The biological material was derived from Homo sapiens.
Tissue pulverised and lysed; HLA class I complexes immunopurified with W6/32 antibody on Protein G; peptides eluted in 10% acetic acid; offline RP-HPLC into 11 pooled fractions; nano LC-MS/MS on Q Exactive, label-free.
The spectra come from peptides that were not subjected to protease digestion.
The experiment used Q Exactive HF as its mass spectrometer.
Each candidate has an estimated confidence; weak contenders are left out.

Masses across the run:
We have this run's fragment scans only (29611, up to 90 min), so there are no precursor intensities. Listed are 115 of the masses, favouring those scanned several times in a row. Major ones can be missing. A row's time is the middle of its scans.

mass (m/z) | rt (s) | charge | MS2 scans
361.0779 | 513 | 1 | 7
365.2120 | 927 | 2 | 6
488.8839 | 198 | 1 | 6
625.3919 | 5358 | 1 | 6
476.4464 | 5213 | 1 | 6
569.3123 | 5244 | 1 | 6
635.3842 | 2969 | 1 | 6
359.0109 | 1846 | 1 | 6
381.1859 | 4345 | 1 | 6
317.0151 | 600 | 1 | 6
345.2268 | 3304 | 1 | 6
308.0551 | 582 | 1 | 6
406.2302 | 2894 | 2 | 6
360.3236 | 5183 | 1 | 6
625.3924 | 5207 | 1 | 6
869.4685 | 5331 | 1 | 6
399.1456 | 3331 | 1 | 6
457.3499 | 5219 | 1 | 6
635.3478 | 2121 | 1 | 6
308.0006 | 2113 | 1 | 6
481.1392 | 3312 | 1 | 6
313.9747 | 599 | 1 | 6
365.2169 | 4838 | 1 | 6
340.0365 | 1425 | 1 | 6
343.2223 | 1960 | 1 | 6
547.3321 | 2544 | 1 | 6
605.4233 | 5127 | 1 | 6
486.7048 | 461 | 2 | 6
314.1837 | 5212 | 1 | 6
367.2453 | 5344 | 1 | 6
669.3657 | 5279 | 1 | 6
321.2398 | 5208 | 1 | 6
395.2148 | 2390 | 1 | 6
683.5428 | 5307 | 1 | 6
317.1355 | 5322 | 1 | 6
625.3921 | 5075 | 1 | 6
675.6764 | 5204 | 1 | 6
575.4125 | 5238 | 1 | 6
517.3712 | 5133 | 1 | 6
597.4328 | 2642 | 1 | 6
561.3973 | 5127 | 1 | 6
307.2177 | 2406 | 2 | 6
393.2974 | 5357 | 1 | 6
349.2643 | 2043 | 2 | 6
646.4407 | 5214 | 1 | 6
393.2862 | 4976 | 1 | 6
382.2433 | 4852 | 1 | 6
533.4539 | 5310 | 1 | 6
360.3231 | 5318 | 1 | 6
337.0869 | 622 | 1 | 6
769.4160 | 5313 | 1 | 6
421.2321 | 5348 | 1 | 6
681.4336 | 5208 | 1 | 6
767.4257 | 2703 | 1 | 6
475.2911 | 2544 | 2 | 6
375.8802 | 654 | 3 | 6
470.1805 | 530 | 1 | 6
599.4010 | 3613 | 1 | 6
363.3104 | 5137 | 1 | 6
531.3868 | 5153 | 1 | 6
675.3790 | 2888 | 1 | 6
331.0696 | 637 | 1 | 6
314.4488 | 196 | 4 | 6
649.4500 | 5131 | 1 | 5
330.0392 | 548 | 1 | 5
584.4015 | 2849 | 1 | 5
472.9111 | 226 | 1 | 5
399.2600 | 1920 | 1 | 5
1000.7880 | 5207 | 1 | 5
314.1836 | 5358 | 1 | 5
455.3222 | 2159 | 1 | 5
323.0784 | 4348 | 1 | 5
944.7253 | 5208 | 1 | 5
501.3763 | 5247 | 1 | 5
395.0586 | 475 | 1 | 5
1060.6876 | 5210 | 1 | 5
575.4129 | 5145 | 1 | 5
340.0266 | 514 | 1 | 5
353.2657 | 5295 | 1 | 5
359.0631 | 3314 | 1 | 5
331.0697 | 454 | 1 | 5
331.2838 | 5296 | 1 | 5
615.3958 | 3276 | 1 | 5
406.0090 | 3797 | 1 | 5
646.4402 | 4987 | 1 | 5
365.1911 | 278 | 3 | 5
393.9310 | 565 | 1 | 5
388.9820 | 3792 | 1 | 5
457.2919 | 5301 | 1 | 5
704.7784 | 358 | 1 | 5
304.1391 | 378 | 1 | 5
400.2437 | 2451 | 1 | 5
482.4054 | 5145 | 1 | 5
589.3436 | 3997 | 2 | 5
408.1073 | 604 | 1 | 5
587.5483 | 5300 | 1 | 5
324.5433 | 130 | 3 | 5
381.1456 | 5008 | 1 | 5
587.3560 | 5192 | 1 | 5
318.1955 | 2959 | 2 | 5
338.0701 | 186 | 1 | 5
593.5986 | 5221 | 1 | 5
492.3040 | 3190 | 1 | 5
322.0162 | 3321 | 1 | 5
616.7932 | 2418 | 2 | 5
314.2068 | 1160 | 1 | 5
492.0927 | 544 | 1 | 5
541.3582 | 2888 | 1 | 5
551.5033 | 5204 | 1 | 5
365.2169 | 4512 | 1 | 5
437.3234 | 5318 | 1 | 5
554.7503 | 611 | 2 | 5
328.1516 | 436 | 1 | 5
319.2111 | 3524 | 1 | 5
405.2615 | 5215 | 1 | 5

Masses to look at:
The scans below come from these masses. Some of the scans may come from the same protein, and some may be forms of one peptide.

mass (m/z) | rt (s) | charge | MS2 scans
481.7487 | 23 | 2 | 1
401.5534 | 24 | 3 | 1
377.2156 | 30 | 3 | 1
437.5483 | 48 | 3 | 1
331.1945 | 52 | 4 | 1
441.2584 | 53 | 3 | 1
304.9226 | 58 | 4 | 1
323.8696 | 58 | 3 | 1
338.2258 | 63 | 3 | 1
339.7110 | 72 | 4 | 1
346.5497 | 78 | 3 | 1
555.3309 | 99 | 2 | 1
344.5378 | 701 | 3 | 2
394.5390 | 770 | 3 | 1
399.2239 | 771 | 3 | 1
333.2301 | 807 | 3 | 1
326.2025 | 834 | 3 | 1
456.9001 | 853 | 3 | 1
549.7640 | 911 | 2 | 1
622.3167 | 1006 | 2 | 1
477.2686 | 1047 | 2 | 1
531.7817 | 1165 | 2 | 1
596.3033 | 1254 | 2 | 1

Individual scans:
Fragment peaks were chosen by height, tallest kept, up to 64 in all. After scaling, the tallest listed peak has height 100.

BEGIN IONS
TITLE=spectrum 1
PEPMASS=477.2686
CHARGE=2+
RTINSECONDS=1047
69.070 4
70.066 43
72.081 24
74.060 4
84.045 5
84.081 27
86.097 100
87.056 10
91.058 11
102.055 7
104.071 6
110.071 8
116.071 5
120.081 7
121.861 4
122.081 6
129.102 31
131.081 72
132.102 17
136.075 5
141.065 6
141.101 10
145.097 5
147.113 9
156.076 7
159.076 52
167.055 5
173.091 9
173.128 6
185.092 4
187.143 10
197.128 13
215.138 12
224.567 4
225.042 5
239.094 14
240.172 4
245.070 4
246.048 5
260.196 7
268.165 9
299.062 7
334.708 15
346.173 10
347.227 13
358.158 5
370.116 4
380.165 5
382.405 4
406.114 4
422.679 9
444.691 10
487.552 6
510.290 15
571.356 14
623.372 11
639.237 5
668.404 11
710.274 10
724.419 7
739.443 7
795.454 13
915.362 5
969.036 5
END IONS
Best match: GTTAYISLK (80%)
Fragment ions: y1 (147.113), y2 (260.196), y3 (347.227), y5 (623.372), y7 (795.454), b2 (159.076), y1-H2O (129.102), b2-H2O (141.065), a2 (131.081), immonium T (74.060), immonium K-NH3 (84.081), immonium L/I (86.097), immonium Y (136.075)

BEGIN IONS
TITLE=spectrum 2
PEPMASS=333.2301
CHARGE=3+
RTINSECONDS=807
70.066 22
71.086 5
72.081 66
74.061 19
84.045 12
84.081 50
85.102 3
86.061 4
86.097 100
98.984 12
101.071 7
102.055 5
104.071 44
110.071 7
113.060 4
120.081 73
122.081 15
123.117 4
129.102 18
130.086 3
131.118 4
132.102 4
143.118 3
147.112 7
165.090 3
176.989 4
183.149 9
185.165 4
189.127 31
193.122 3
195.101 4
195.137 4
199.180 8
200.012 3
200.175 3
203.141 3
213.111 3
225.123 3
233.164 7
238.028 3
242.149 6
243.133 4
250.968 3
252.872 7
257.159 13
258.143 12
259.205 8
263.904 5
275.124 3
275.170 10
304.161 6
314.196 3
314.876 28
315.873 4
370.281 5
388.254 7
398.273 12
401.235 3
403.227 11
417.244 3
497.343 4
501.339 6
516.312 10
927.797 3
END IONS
Best match: KVAVVLIQK (99%)
Fragment ions: y1 (147.112), y1^2+ (74.061), y2 (275.170), y3 (388.254), y4 (501.339), b4 (398.273), b5 (497.343), y1-H2O (129.102), y1-NH3 (130.086), y2-H2O (257.159), y2-NH3 (258.143), a2 (200.175), a4 (370.281), immonium V (72.081), immonium Q-NH3 (84.045), immonium K-NH3 (84.081), immonium L/I (86.097), immonium Q (101.071)

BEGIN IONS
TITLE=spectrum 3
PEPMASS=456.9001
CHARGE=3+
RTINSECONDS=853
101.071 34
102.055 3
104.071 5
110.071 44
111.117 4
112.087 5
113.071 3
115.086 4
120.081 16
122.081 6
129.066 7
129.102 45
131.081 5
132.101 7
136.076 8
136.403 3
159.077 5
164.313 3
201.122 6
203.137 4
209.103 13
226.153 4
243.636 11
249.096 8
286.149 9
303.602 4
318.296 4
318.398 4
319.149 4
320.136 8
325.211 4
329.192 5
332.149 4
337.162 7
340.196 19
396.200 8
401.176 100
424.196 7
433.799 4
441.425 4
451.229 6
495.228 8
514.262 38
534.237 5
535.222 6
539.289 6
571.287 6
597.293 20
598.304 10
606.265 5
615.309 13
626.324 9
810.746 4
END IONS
Best match: REDITQSAQHAL (99%)
Fragment ions: y1 (132.101), y2 (203.137), y3 (340.196), y5 (539.289), y6 (626.324), b2 (286.149), b3 (401.176), b4 (514.262), b5 (615.309), b8^2+ (451.229), b5-H2O (597.293), int. SA-CO (131.081), int. SA (159.077), int. HA (209.103), int. AQH (337.162), int. SAQH (424.196), immonium Q (101.071), immonium E (102.055), immonium H (110.071), immonium R-NH3 (112.087)

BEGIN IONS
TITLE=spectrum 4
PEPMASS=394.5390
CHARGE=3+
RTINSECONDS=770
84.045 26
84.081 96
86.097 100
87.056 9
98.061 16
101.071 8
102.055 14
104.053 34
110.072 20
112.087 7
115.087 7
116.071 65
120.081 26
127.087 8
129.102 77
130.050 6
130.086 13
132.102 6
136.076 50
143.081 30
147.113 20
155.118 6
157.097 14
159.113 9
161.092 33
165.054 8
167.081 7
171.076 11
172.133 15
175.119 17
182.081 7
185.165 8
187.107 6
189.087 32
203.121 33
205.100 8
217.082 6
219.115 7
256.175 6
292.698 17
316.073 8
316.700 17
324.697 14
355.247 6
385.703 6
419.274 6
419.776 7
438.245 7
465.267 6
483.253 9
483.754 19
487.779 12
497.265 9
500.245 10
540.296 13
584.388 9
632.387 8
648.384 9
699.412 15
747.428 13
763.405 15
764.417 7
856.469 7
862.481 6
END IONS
Best match: STMVDVRVM(ox)K (98%)
Fragment ions: y1 (147.113), y5 (648.384), y5^2+ (324.697), y7 (862.481), y8^2+ (497.265), b2 (189.087), y1-H2O (129.102), y1-NH3 (130.086), y5-CH4SO (584.388), y5-CH4SO^2+ (292.698), y6-CH4SO (699.412), y8-CH4SO^2+ (465.267), b2-H2O (171.076), a2 (161.092), immonium K-NH3 (84.081), immonium M (104.053), immonium R-NH3 (112.087)

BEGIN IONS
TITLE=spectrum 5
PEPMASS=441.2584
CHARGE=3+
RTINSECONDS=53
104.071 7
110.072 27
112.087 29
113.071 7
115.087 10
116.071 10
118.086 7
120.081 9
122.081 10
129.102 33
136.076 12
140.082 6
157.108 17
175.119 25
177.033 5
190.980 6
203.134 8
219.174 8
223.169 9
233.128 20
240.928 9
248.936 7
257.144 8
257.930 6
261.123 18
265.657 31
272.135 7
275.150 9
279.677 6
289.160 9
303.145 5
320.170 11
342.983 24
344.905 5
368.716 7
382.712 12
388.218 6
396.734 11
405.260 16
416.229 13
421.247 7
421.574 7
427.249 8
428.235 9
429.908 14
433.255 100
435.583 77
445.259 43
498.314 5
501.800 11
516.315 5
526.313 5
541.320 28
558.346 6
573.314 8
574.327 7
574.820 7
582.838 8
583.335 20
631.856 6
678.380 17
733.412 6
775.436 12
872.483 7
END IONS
Best match: RYIPPHLRNR (99%)
Fragment ions: y1 (175.119), y2 (289.160), y3 (445.259), y4 (558.346), y4^2+ (279.677), y6^2+ (396.734), y8^2+ (501.800), y9^2+ (583.335), b2 (320.170), b3 (433.255), b4^2+ (265.657), b6^2+ (382.712), b9^2+ (574.327), y1-H2O (157.108), y2-NH3 (272.135), y3-H2O (427.249), y3-NH3 (428.235), y4-NH3 (541.320), y5-NH3 (678.380), y6-NH3 (775.436), y6-NH3^2+ (388.218), y7-NH3 (872.483), y9-NH3^2+ (574.820), b2-NH3 (303.145), b3-NH3 (416.229), b4-NH3^2+ (257.144), a3 (405.260), precursor-NH3^3+ (435.583), immonium H (110.072), immonium R-NH3 (112.087), immonium Y (136.076)

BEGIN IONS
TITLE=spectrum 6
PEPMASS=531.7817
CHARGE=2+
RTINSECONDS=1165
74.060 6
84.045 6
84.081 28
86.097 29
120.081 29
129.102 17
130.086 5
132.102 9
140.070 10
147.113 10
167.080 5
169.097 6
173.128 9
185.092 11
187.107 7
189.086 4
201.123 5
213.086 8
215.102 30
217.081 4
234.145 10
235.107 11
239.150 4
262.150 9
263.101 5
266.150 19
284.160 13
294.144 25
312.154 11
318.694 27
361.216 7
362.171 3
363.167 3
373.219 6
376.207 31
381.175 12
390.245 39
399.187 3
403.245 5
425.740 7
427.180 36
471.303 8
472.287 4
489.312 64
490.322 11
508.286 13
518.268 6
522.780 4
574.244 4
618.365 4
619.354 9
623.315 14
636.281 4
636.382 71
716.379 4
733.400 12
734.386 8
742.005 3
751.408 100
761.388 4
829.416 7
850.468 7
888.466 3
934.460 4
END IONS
Best match: (pyro)-QTVDFVRSK (99%)
Fragment ions: y1 (147.113), y2 (234.145), y3 (390.245), y4 (489.312), y5 (636.382), y5^2+ (318.694), y6 (751.408), y6^2+ (376.207), y7 (850.468), y7^2+ (425.740), b2 (213.086), b3 (312.154), b4 (427.180), b5 (574.244), b7 (829.416), y1-H2O (129.102), y1-NH3 (130.086), y3-NH3 (373.219), y4-H2O (471.303), y4-NH3 (472.287), y5-H2O (618.365), y5-NH3 (619.354), y6-H2O (733.400), y6-NH3 (734.386), b3-H2O (294.144), a1 (84.045), a2 (185.092), a3 (284.160), a4 (399.187), precursor-H2O^2+ (522.780), int. TV-CO (173.128), int. VD-CO (187.107), int. TV (201.123), int. VD (215.102), int. DF-CO (235.107), int. DF (263.101), int. VDF (362.171), int. FVR (403.245), int. DFVR (518.268), immonium T (74.060), immonium K-NH3 (84.081), immonium F (120.081)

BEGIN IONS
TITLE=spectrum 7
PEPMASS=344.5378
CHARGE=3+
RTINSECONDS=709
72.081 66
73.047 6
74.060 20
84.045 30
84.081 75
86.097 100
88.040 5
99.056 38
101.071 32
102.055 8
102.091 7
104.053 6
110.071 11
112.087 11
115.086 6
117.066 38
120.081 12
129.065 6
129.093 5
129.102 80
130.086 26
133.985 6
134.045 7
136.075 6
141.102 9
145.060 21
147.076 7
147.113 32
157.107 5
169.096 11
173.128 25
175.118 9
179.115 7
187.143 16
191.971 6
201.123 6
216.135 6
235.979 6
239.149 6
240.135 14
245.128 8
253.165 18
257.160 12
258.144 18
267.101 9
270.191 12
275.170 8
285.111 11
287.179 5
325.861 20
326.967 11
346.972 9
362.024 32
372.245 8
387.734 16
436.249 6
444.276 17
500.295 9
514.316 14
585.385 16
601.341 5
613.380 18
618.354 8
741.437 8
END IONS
Best match: GSLRPFVQK (99%)
Fragment ions: y1 (147.113), y1^2+ (74.060), y2 (275.170), y5 (618.354), y6^2+ (387.734), y7^2+ (444.276), b2 (145.060), b3 (258.144), y1-H2O (129.102), y1-NH3 (130.086), y2-H2O (257.160), b3-H2O (240.135), a2 (117.066), int. RPFV (500.295), int. LRPF (514.316), immonium V (72.081), immonium Q-NH3 (84.045), immonium K-NH3 (84.081), immonium L/I (86.097), immonium Q (101.071), immonium R-NH3 (112.087), immonium F (120.081)

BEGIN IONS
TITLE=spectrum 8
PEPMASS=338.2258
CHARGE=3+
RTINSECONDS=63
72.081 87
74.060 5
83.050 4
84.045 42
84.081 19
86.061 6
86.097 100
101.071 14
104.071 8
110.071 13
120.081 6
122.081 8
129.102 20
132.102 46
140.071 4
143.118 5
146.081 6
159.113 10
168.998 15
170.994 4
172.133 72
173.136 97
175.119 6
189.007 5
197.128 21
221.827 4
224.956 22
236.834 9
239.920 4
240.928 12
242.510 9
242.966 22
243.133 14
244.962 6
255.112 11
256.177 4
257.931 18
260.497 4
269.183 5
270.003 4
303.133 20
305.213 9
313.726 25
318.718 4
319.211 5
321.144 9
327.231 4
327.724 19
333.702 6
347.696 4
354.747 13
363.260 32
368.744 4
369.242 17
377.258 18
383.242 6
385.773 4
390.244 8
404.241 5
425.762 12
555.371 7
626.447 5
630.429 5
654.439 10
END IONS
Best match: KRAKAVVQL (98%)
Fragment ions: y1 (132.102), b5 (555.371), b6 (654.439), b6^2+ (327.724), b7^2+ (377.258), y2-NH3 (243.133), b5-H2O^2+ (269.183), b6-H2O^2+ (318.718), b6-NH3^2+ (319.211), b7-NH3^2+ (368.744), a6 (626.447), immonium V (72.081), immonium Q-NH3 (84.045), immonium K-NH3 (84.081), immonium L/I (86.097), immonium Q (101.071)

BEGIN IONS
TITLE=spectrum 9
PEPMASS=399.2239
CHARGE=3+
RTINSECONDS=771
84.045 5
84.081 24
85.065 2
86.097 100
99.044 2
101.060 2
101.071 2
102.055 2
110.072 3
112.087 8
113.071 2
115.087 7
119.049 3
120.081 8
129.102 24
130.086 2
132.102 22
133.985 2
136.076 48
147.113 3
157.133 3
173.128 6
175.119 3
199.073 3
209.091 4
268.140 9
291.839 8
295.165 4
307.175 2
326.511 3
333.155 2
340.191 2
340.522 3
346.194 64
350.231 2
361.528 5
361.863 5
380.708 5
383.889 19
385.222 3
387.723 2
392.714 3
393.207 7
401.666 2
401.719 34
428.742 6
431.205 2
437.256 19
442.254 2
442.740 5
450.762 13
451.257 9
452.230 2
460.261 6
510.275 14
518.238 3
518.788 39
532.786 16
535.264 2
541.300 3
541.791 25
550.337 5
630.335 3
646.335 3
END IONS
Best match: (pyro)-QRYSKRVYI (99%)
Fragment ions: y1 (132.102), y2 (295.165), y4 (550.337), b2 (268.140), b3 (431.205), b4 (518.238), b5 (646.335), b6^2+ (401.719), b7^2+ (451.257), b8^2+ (532.786), b6-H2O^2+ (392.714), b6-NH3^2+ (393.207), b7-H2O^2+ (442.254), b7-NH3^2+ (442.740), a1 (84.045), immonium K-NH3 (84.081), immonium L/I (86.097), immonium Q (101.071), immonium R-NH3 (112.087), immonium Y (136.076)

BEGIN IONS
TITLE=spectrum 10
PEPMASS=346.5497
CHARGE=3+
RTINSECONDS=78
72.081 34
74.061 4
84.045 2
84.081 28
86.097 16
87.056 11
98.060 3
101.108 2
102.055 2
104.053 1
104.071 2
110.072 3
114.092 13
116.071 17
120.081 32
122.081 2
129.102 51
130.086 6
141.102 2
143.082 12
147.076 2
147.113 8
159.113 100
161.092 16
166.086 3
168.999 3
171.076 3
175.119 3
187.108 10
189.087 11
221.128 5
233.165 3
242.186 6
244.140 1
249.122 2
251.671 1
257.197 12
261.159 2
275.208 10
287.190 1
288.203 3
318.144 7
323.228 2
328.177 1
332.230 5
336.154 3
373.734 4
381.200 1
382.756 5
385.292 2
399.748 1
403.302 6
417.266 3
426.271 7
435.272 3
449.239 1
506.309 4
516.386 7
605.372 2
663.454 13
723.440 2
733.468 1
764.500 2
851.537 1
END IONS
Best match: SVSTFLKKK (99%)
Fragment ions: y1 (147.113), y1^2+ (74.061), y2 (275.208), y3 (403.302), y4 (516.386), y5 (663.454), y5^2+ (332.230), y6 (764.500), y6^2+ (382.756), y7 (851.537), y7^2+ (426.271), b2 (187.108), y1-H2O (129.102), y1-NH3 (130.086), y2-H2O (257.197), y3-H2O (385.292), y7-H2O^2+ (417.266), a2 (159.113), int. ST-CO (161.092), int. ST-H2O (171.076), int. ST (189.087), int. TF-CO (221.128), int. FL-CO (233.165), int. LK (242.186), int. TF (249.122), int. FL (261.159), int. STF-H2O (318.144), int. STF (336.154), int. STFL (449.239), immonium V (72.081), immonium K-NH3 (84.081), immonium L/I (86.097), immonium K (101.108), immonium F (120.081)

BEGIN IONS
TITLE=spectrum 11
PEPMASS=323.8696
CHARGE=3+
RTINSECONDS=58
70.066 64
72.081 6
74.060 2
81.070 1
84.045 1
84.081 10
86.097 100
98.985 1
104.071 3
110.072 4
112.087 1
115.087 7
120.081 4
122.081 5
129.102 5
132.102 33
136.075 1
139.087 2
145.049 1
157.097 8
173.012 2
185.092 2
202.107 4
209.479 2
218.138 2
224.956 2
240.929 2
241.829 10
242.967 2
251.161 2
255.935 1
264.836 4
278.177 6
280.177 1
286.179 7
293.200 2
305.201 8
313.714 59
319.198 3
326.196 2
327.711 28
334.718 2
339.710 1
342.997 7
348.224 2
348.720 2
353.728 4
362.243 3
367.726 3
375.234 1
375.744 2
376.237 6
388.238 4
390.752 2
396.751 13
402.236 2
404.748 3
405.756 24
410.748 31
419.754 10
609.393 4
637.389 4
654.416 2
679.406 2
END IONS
Best match: KRRGGVPSL (95%)
Fragment ions: y1 (132.102), b5^2+ (278.177), b6 (654.416), b6^2+ (327.711), b7^2+ (376.237), b8^2+ (419.754), b6-NH3 (637.389), b6-NH3^2+ (319.198), b7-NH3^2+ (367.726), b8-H2O^2+ (410.748), int. GV-CO (129.102), int. GV (157.097), int. PS (185.092), immonium P (70.066), immonium V (72.081), immonium K-NH3 (84.081), immonium L/I (86.097), immonium R-NH3 (112.087)

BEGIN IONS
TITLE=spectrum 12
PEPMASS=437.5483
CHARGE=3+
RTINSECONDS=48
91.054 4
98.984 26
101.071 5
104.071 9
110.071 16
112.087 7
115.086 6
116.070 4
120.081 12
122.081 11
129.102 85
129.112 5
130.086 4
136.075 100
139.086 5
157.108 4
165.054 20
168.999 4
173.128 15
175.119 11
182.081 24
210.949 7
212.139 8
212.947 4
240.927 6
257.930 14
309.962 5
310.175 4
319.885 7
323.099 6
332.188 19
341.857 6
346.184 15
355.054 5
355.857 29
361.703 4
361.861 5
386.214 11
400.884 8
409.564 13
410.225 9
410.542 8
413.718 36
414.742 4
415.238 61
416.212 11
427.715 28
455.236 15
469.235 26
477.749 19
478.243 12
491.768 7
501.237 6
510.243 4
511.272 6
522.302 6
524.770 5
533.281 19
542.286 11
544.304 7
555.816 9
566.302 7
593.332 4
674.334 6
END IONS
Best match: RRSQYYM(ox)KY (99%)
Fragment ions: y1 (182.081), y2 (310.175), b2^2+ (157.108), b5^2+ (346.184), b6^2+ (427.715), b7^2+ (501.237), b4-NH3 (511.272), b5-NH3 (674.334), a1 (129.112), precursor-CH4SO^3+ (416.212), immonium Q (101.071), immonium R-NH3 (112.087), immonium Y (136.075)

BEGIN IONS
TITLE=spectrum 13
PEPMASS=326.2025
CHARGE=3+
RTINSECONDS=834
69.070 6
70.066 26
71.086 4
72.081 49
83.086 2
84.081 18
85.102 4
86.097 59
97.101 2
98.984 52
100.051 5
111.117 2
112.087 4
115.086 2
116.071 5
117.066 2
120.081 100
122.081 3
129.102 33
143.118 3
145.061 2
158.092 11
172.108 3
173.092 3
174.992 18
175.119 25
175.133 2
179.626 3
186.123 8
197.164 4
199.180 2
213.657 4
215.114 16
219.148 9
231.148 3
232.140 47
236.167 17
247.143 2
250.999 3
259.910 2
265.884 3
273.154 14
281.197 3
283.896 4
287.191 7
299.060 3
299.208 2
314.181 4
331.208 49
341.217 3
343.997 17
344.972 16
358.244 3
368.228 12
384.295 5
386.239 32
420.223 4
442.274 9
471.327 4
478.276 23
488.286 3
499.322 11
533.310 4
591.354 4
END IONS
Best match: SGKIIFVGR (99%)
Fragment ions: y1 (175.119), y2 (232.140), y3 (331.208), y4 (478.276), y5 (591.354), b2 (145.061), b3 (273.154), b4 (386.239), b5 (499.322), y1-NH3 (158.092), y2-NH3 (215.114), y3-NH3 (314.181), b4-H2O (368.228), a2 (117.066), a4 (358.244), a5 (471.327), int. GK (186.123), int. FV-CO (219.148), int. FV (247.143), int. GKI (299.208), immonium V (72.081), immonium K-NH3 (84.081), immonium L/I (86.097), immonium R-NH3 (112.087), immonium F (120.081)

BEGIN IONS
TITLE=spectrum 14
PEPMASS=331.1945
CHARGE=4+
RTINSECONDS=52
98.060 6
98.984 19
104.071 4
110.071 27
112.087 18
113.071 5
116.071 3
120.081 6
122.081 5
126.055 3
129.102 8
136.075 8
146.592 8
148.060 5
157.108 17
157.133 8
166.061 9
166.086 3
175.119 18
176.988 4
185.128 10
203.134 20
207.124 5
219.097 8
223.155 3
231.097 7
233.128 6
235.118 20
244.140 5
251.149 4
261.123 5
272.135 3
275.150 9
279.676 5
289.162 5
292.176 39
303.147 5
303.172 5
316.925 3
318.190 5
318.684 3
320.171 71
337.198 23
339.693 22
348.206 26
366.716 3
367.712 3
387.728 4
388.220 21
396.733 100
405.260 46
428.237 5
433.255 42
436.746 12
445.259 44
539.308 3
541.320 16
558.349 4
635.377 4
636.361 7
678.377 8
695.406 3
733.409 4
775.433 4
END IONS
Same neutral mass as scan 5, in a different charge state and at about the same time. The peaks in common include scan 5's b2, b3, y1, y2, y3, y4, y4^2+ and y6^2+.
Best match: RYIPPHLRNR (99%)
Fragment ions: y1 (175.119), y2 (289.162), y3 (445.259), y4 (558.349), y4^2+ (279.676), y5 (695.406), y5^2+ (348.206), y6^2+ (396.733), b2 (320.171), b3 (433.255), y1-H2O (157.108), y2-NH3 (272.135), y3-NH3 (428.237), y4-NH3 (541.320), y5-NH3 (678.377), y5-NH3^2+ (339.693), y6-NH3 (775.433), y6-NH3^2+ (388.220), y7-NH3^2+ (436.746), b2-NH3 (303.147), a2 (292.176), a3 (405.260), int. PH-CO (207.124), int. HL-CO (223.155), int. PH (235.118), int. HL (251.149), immonium H (110.071), immonium R-NH3 (112.087), immonium Y (136.075)

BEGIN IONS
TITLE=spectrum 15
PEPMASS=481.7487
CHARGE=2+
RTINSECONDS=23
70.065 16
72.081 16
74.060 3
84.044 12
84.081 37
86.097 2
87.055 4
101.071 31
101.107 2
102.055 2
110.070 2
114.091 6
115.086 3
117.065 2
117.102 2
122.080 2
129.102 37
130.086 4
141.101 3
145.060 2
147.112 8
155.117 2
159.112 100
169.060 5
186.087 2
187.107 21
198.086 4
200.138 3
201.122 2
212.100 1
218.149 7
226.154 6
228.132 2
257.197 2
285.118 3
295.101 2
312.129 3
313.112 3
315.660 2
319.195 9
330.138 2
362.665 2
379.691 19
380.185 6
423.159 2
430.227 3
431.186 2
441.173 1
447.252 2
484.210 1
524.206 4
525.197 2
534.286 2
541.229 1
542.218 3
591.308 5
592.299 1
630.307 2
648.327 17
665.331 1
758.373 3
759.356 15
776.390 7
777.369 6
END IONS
Best match: SVQGGSQTAK (99%)
Fragment ions: y1 (147.112), y2 (218.149), y3 (319.195), y4 (447.252), y5 (534.286), y6 (591.308), y7 (648.327), y8 (776.390), b2 (187.107), y1-H2O (129.102), y1-NH3 (130.086), y2-H2O (200.138), y2-NH3 (201.122), y4-NH3 (430.227), y7-H2O (630.307), y7-H2O^2+ (315.660), y8-H2O (758.373), y8-NH3 (759.356), y8-H2O^2+ (379.691), y8-NH3^2+ (380.185), a2 (159.112), int. GS-CO (117.065), int. GS (145.060), int. QG (186.087), int. VQ (228.132), int. QGGS (330.138), immonium V (72.081), immonium T (74.060), immonium Q-NH3 (84.044), immonium K-NH3 (84.081), immonium Q (101.071), immonium K (101.107)

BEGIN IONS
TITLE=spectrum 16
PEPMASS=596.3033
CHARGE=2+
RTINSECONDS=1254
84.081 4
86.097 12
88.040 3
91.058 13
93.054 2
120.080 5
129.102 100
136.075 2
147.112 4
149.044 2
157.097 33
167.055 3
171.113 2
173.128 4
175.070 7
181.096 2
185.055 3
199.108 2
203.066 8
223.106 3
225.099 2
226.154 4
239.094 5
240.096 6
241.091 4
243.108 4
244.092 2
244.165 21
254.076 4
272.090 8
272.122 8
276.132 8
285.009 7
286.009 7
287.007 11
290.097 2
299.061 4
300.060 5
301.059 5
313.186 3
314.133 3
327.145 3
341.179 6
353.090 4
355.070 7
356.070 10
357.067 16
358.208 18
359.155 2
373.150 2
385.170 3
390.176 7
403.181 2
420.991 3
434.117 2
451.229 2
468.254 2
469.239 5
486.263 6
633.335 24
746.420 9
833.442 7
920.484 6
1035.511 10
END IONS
Best match: GVDSSIFQNPK (99%)
Fragment ions: y1 (147.112), y2 (244.165), y3 (358.208), y4 (486.263), y5 (633.335), y6 (746.420), y7 (833.442), y8 (920.484), y9 (1035.511), b2 (157.097), b3 (272.122), b4 (359.155), y2-H2O (226.154), y3-NH3 (341.179), y4-H2O (468.254), y4-NH3 (469.239), a2 (129.102), int. SS (175.070), int. DS-H2O (185.055), int. DS (203.066), int. QN (243.108), int. FQ (276.132), int. DSS (290.097), int. FQN (390.176), int. DSSI (403.181), immonium K-NH3 (84.081), immonium L/I (86.097), immonium D (88.040), immonium F (120.080)

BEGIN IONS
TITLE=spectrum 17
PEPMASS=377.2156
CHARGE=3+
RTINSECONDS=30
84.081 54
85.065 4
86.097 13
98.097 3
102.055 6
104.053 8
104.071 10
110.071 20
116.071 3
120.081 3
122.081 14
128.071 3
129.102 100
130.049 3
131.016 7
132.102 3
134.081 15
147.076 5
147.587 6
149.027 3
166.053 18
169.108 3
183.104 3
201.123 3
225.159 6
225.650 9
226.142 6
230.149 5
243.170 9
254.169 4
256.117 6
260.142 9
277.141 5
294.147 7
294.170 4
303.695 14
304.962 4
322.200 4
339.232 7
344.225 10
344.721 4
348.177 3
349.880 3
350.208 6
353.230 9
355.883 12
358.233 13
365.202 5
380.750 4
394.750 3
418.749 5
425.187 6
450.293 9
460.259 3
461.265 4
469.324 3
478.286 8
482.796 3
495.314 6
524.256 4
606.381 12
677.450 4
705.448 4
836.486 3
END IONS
Best match: HRALKVMKM(ox) (99%)
Fragment ions: y1 (166.053), y2 (294.147), y3 (425.187), y4 (524.256), b2 (294.170), b2^2+ (147.587), b3 (365.202), b3^2+ (183.104), b4 (478.286), b5 (606.381), b5^2+ (303.695), b6 (705.448), b6^2+ (353.230), b7 (836.486), b7^2+ (418.749), b8^2+ (482.796), y1-CH4SO (102.055), y2-CH4SO (230.149), y4-CH4SO (460.259), b2-NH3 (277.141), b3-NH3 (348.177), b4-NH3 (461.265), b6-H2O^2+ (344.225), b6-NH3^2+ (344.721), a4 (450.293), precursor-CH4SO^3+ (355.883), int. RALK (469.324), immonium K-NH3 (84.081), immonium L/I (86.097), immonium M (104.053), immonium H (110.071)

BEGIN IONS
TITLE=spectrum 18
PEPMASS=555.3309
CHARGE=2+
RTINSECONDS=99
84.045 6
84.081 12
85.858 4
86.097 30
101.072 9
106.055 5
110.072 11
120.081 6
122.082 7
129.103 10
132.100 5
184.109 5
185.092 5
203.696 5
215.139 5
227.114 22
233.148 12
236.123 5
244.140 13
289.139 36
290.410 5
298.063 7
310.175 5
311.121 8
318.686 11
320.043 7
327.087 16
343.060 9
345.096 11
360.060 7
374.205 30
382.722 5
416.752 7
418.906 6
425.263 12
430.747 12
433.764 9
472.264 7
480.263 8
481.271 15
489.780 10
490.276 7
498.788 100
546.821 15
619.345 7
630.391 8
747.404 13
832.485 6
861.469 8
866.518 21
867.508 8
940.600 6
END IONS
Best match: SRHVRQLTI (99%)
Fragment ions: y1 (132.100), y2 (233.148), y5 (630.391), y7 (866.518), y7^2+ (433.764), b2 (244.140), b4 (480.263), b5^2+ (318.686), b6^2+ (382.722), b8^2+ (489.780), y2-H2O (215.139), b2-NH3 (227.114), b5-NH3 (619.345), b5-NH3^2+ (310.175), b6-NH3 (747.404), b6-NH3^2+ (374.205), b7-NH3^2+ (430.747), b8-NH3^2+ (481.271), precursor-NH3^2+ (546.821), immonium Q-NH3 (84.045), immonium L/I (86.097), immonium Q (101.072), immonium H (110.072)

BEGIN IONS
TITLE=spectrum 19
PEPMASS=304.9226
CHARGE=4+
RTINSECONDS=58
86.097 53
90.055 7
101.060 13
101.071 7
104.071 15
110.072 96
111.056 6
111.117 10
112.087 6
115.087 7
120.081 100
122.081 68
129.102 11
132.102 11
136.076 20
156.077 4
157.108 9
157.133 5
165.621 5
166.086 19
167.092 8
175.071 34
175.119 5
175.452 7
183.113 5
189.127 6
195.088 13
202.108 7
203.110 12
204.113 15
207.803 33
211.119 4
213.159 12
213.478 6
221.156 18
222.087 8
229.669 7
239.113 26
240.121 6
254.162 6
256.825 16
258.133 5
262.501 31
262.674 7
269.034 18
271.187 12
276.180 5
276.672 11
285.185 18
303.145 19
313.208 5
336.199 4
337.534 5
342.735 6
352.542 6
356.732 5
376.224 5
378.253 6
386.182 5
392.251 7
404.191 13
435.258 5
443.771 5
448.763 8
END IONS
Best match: RRKQPFTHF (99%)
Fragment ions: y1 (166.086), y2 (303.145), y3 (404.191), b2 (313.208), b2^2+ (157.108), b3^2+ (221.156), b4^2+ (285.185), y3-H2O (386.182), b4-H2O^2+ (276.180), b4-NH3^2+ (276.672), b7-H2O^2+ (448.763), immonium Q (101.071), immonium H (110.072), immonium R-NH3 (112.087), immonium F (120.081)

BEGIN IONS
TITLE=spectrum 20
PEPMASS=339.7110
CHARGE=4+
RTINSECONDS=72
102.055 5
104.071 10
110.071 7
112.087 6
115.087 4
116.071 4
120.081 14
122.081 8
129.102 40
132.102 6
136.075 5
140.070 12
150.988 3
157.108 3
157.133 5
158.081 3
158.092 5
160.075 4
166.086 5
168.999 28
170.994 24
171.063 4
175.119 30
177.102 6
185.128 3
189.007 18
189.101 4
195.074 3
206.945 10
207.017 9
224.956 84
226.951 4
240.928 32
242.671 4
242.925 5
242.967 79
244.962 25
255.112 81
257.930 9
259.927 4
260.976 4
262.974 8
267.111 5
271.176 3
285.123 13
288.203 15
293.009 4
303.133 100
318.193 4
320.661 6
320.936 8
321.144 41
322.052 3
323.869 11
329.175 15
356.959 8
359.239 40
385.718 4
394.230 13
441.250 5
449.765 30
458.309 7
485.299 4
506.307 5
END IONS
Best match: RTNERLKVALR (99%)
Fragment ions: y1 (175.119), y2 (288.203), y3 (359.239), y4 (458.309), b5^2+ (329.175), b6^2+ (385.718), b7^2+ (449.765), y1-H2O (157.108), y1-NH3 (158.092), y2-NH3 (271.176), b5-NH3^2+ (320.661), b7-NH3^2+ (441.250), immonium E (102.055), immonium R-NH3 (112.087)

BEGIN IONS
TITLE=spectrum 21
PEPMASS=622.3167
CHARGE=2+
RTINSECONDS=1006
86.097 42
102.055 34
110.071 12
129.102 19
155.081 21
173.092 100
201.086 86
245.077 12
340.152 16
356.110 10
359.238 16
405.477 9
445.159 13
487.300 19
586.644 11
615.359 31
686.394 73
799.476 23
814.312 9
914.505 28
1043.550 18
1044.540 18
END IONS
Best match: AEEDLAQQRAL (99%)
Fragment ions: y3 (359.238), y4 (487.300), y5 (615.359), y6 (686.394), y7 (799.476), y8 (914.505), y9 (1043.550), b2 (201.086), b4 (445.159), a2 (173.092), int. ED (245.077), immonium L/I (86.097), immonium E (102.055)

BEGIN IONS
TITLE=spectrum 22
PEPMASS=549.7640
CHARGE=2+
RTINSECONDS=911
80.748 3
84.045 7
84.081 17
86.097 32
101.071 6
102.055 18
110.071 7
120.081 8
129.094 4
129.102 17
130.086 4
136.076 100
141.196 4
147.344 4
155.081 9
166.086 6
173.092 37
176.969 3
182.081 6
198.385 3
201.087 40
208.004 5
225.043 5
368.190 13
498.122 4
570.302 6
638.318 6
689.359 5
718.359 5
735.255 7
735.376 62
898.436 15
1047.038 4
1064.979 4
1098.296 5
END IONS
Best match: AEYPSRTQF (98%)
Fragment ions: y1 (166.086), y5 (638.318), y6 (735.376), y6^2+ (368.190), y7 (898.436), b2 (201.087), y6-NH3 (718.359), a2 (173.092), immonium E-H2O (84.045), immonium Q (101.071), immonium E (102.055), immonium F (120.081), immonium Y (136.076)

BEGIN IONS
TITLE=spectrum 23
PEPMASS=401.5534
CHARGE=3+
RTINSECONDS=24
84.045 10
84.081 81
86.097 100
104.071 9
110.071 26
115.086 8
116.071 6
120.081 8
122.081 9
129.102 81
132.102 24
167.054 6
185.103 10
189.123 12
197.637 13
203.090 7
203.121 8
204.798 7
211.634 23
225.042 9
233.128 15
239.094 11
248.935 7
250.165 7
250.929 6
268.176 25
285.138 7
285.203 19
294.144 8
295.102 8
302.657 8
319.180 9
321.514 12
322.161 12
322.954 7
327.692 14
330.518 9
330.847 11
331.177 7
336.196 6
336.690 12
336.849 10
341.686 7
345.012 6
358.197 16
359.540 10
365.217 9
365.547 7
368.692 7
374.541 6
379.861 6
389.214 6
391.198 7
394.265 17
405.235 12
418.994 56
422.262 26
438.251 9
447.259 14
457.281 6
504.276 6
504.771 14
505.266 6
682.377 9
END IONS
Best match: KRHPYKM(ox)NL (98%)
Fragment ions: y1 (132.102), y6^2+ (391.198), b2 (285.203), b3 (422.262), b3^2+ (211.634), b5 (682.377), b2-NH3 (268.176), b3-NH3 (405.235), b3-NH3^2+ (203.121), a3 (394.265), int. PYK (389.214), immonium K-NH3 (84.081), immonium L/I (86.097), immonium H (110.071)

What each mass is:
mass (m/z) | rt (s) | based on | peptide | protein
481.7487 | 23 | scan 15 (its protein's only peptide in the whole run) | SVQGGSQTAK | FGD5 (rests on one peptide)
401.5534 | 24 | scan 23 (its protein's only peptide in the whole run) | KRHPYKM(ox)NL | PDLIM1 (rests on one peptide)
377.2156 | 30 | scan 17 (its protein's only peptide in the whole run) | HRALKVMKM(ox) | SEC62 (rests on one peptide)
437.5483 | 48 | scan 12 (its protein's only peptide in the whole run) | RRSQYYM(ox)KY | NCBP3 (rests on one peptide)
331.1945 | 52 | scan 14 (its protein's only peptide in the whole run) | RYIPPHLRNR | DDX3X (or a close relative) (rests on one peptide)
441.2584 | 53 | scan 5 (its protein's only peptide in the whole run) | RYIPPHLRNR | DDX3X (or a close relative) (rests on one peptide)
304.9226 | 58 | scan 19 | RRKQPFTHF | ASCC1
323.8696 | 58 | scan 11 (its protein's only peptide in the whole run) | KRRGGVPSL | TMEM14A (rests on one peptide)
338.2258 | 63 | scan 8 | KRAKAVVQL | PLEC
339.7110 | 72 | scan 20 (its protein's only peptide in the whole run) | RTNERLKVALR | RNF40 (rests on one peptide)
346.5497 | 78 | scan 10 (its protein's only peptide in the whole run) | SVSTFLKKK | DDX60 (rests on one peptide)
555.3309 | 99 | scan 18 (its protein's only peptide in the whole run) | SRHVRQLTI | LRRC41 (rests on one peptide)
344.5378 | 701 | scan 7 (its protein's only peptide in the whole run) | GSLRPFVQK | CRYBG1 (rests on one peptide)
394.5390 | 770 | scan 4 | STMVDVRVM(ox)K | ATRX
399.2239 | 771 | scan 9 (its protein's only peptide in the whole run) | (pyro)-QRYSKRVYI | STT3B (rests on one peptide)
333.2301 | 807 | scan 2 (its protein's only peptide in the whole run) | KVAVVLIQK | TRAPPC11 (rests on one peptide)
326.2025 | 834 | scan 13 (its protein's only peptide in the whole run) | SGKIIFVGR | PABPC4 (rests on one peptide)
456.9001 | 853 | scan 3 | REDITQSAQHAL | ILF3
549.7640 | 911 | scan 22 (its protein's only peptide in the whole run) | AEYPSRTQF | COL5A3 (rests on one peptide)
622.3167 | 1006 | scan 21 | AEEDLAQQRAL | PLEC
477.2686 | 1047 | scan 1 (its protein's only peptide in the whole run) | GTTAYISLK (uncertain) | PTGR3, if the peptide is right (rests on one peptide)
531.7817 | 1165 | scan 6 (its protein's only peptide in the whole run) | (pyro)-QTVDFVRSK | MIOX (rests on one peptide)
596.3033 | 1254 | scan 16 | GVDSSIFQNPK | ASCC1

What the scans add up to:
- Scans 8 and 21: 2 peptides of Plectin (PLEC, Q15149). These scans cover residues 923-931 and 2434-2444 of its 4684 residues.
- Scans 16 and 19: 2 peptides of Activating signal cointegrator 1 complex subunit 1 (ASCC1, Q8N9N2). These scans cover residues 156-164 and 194-204 of its 400 residues.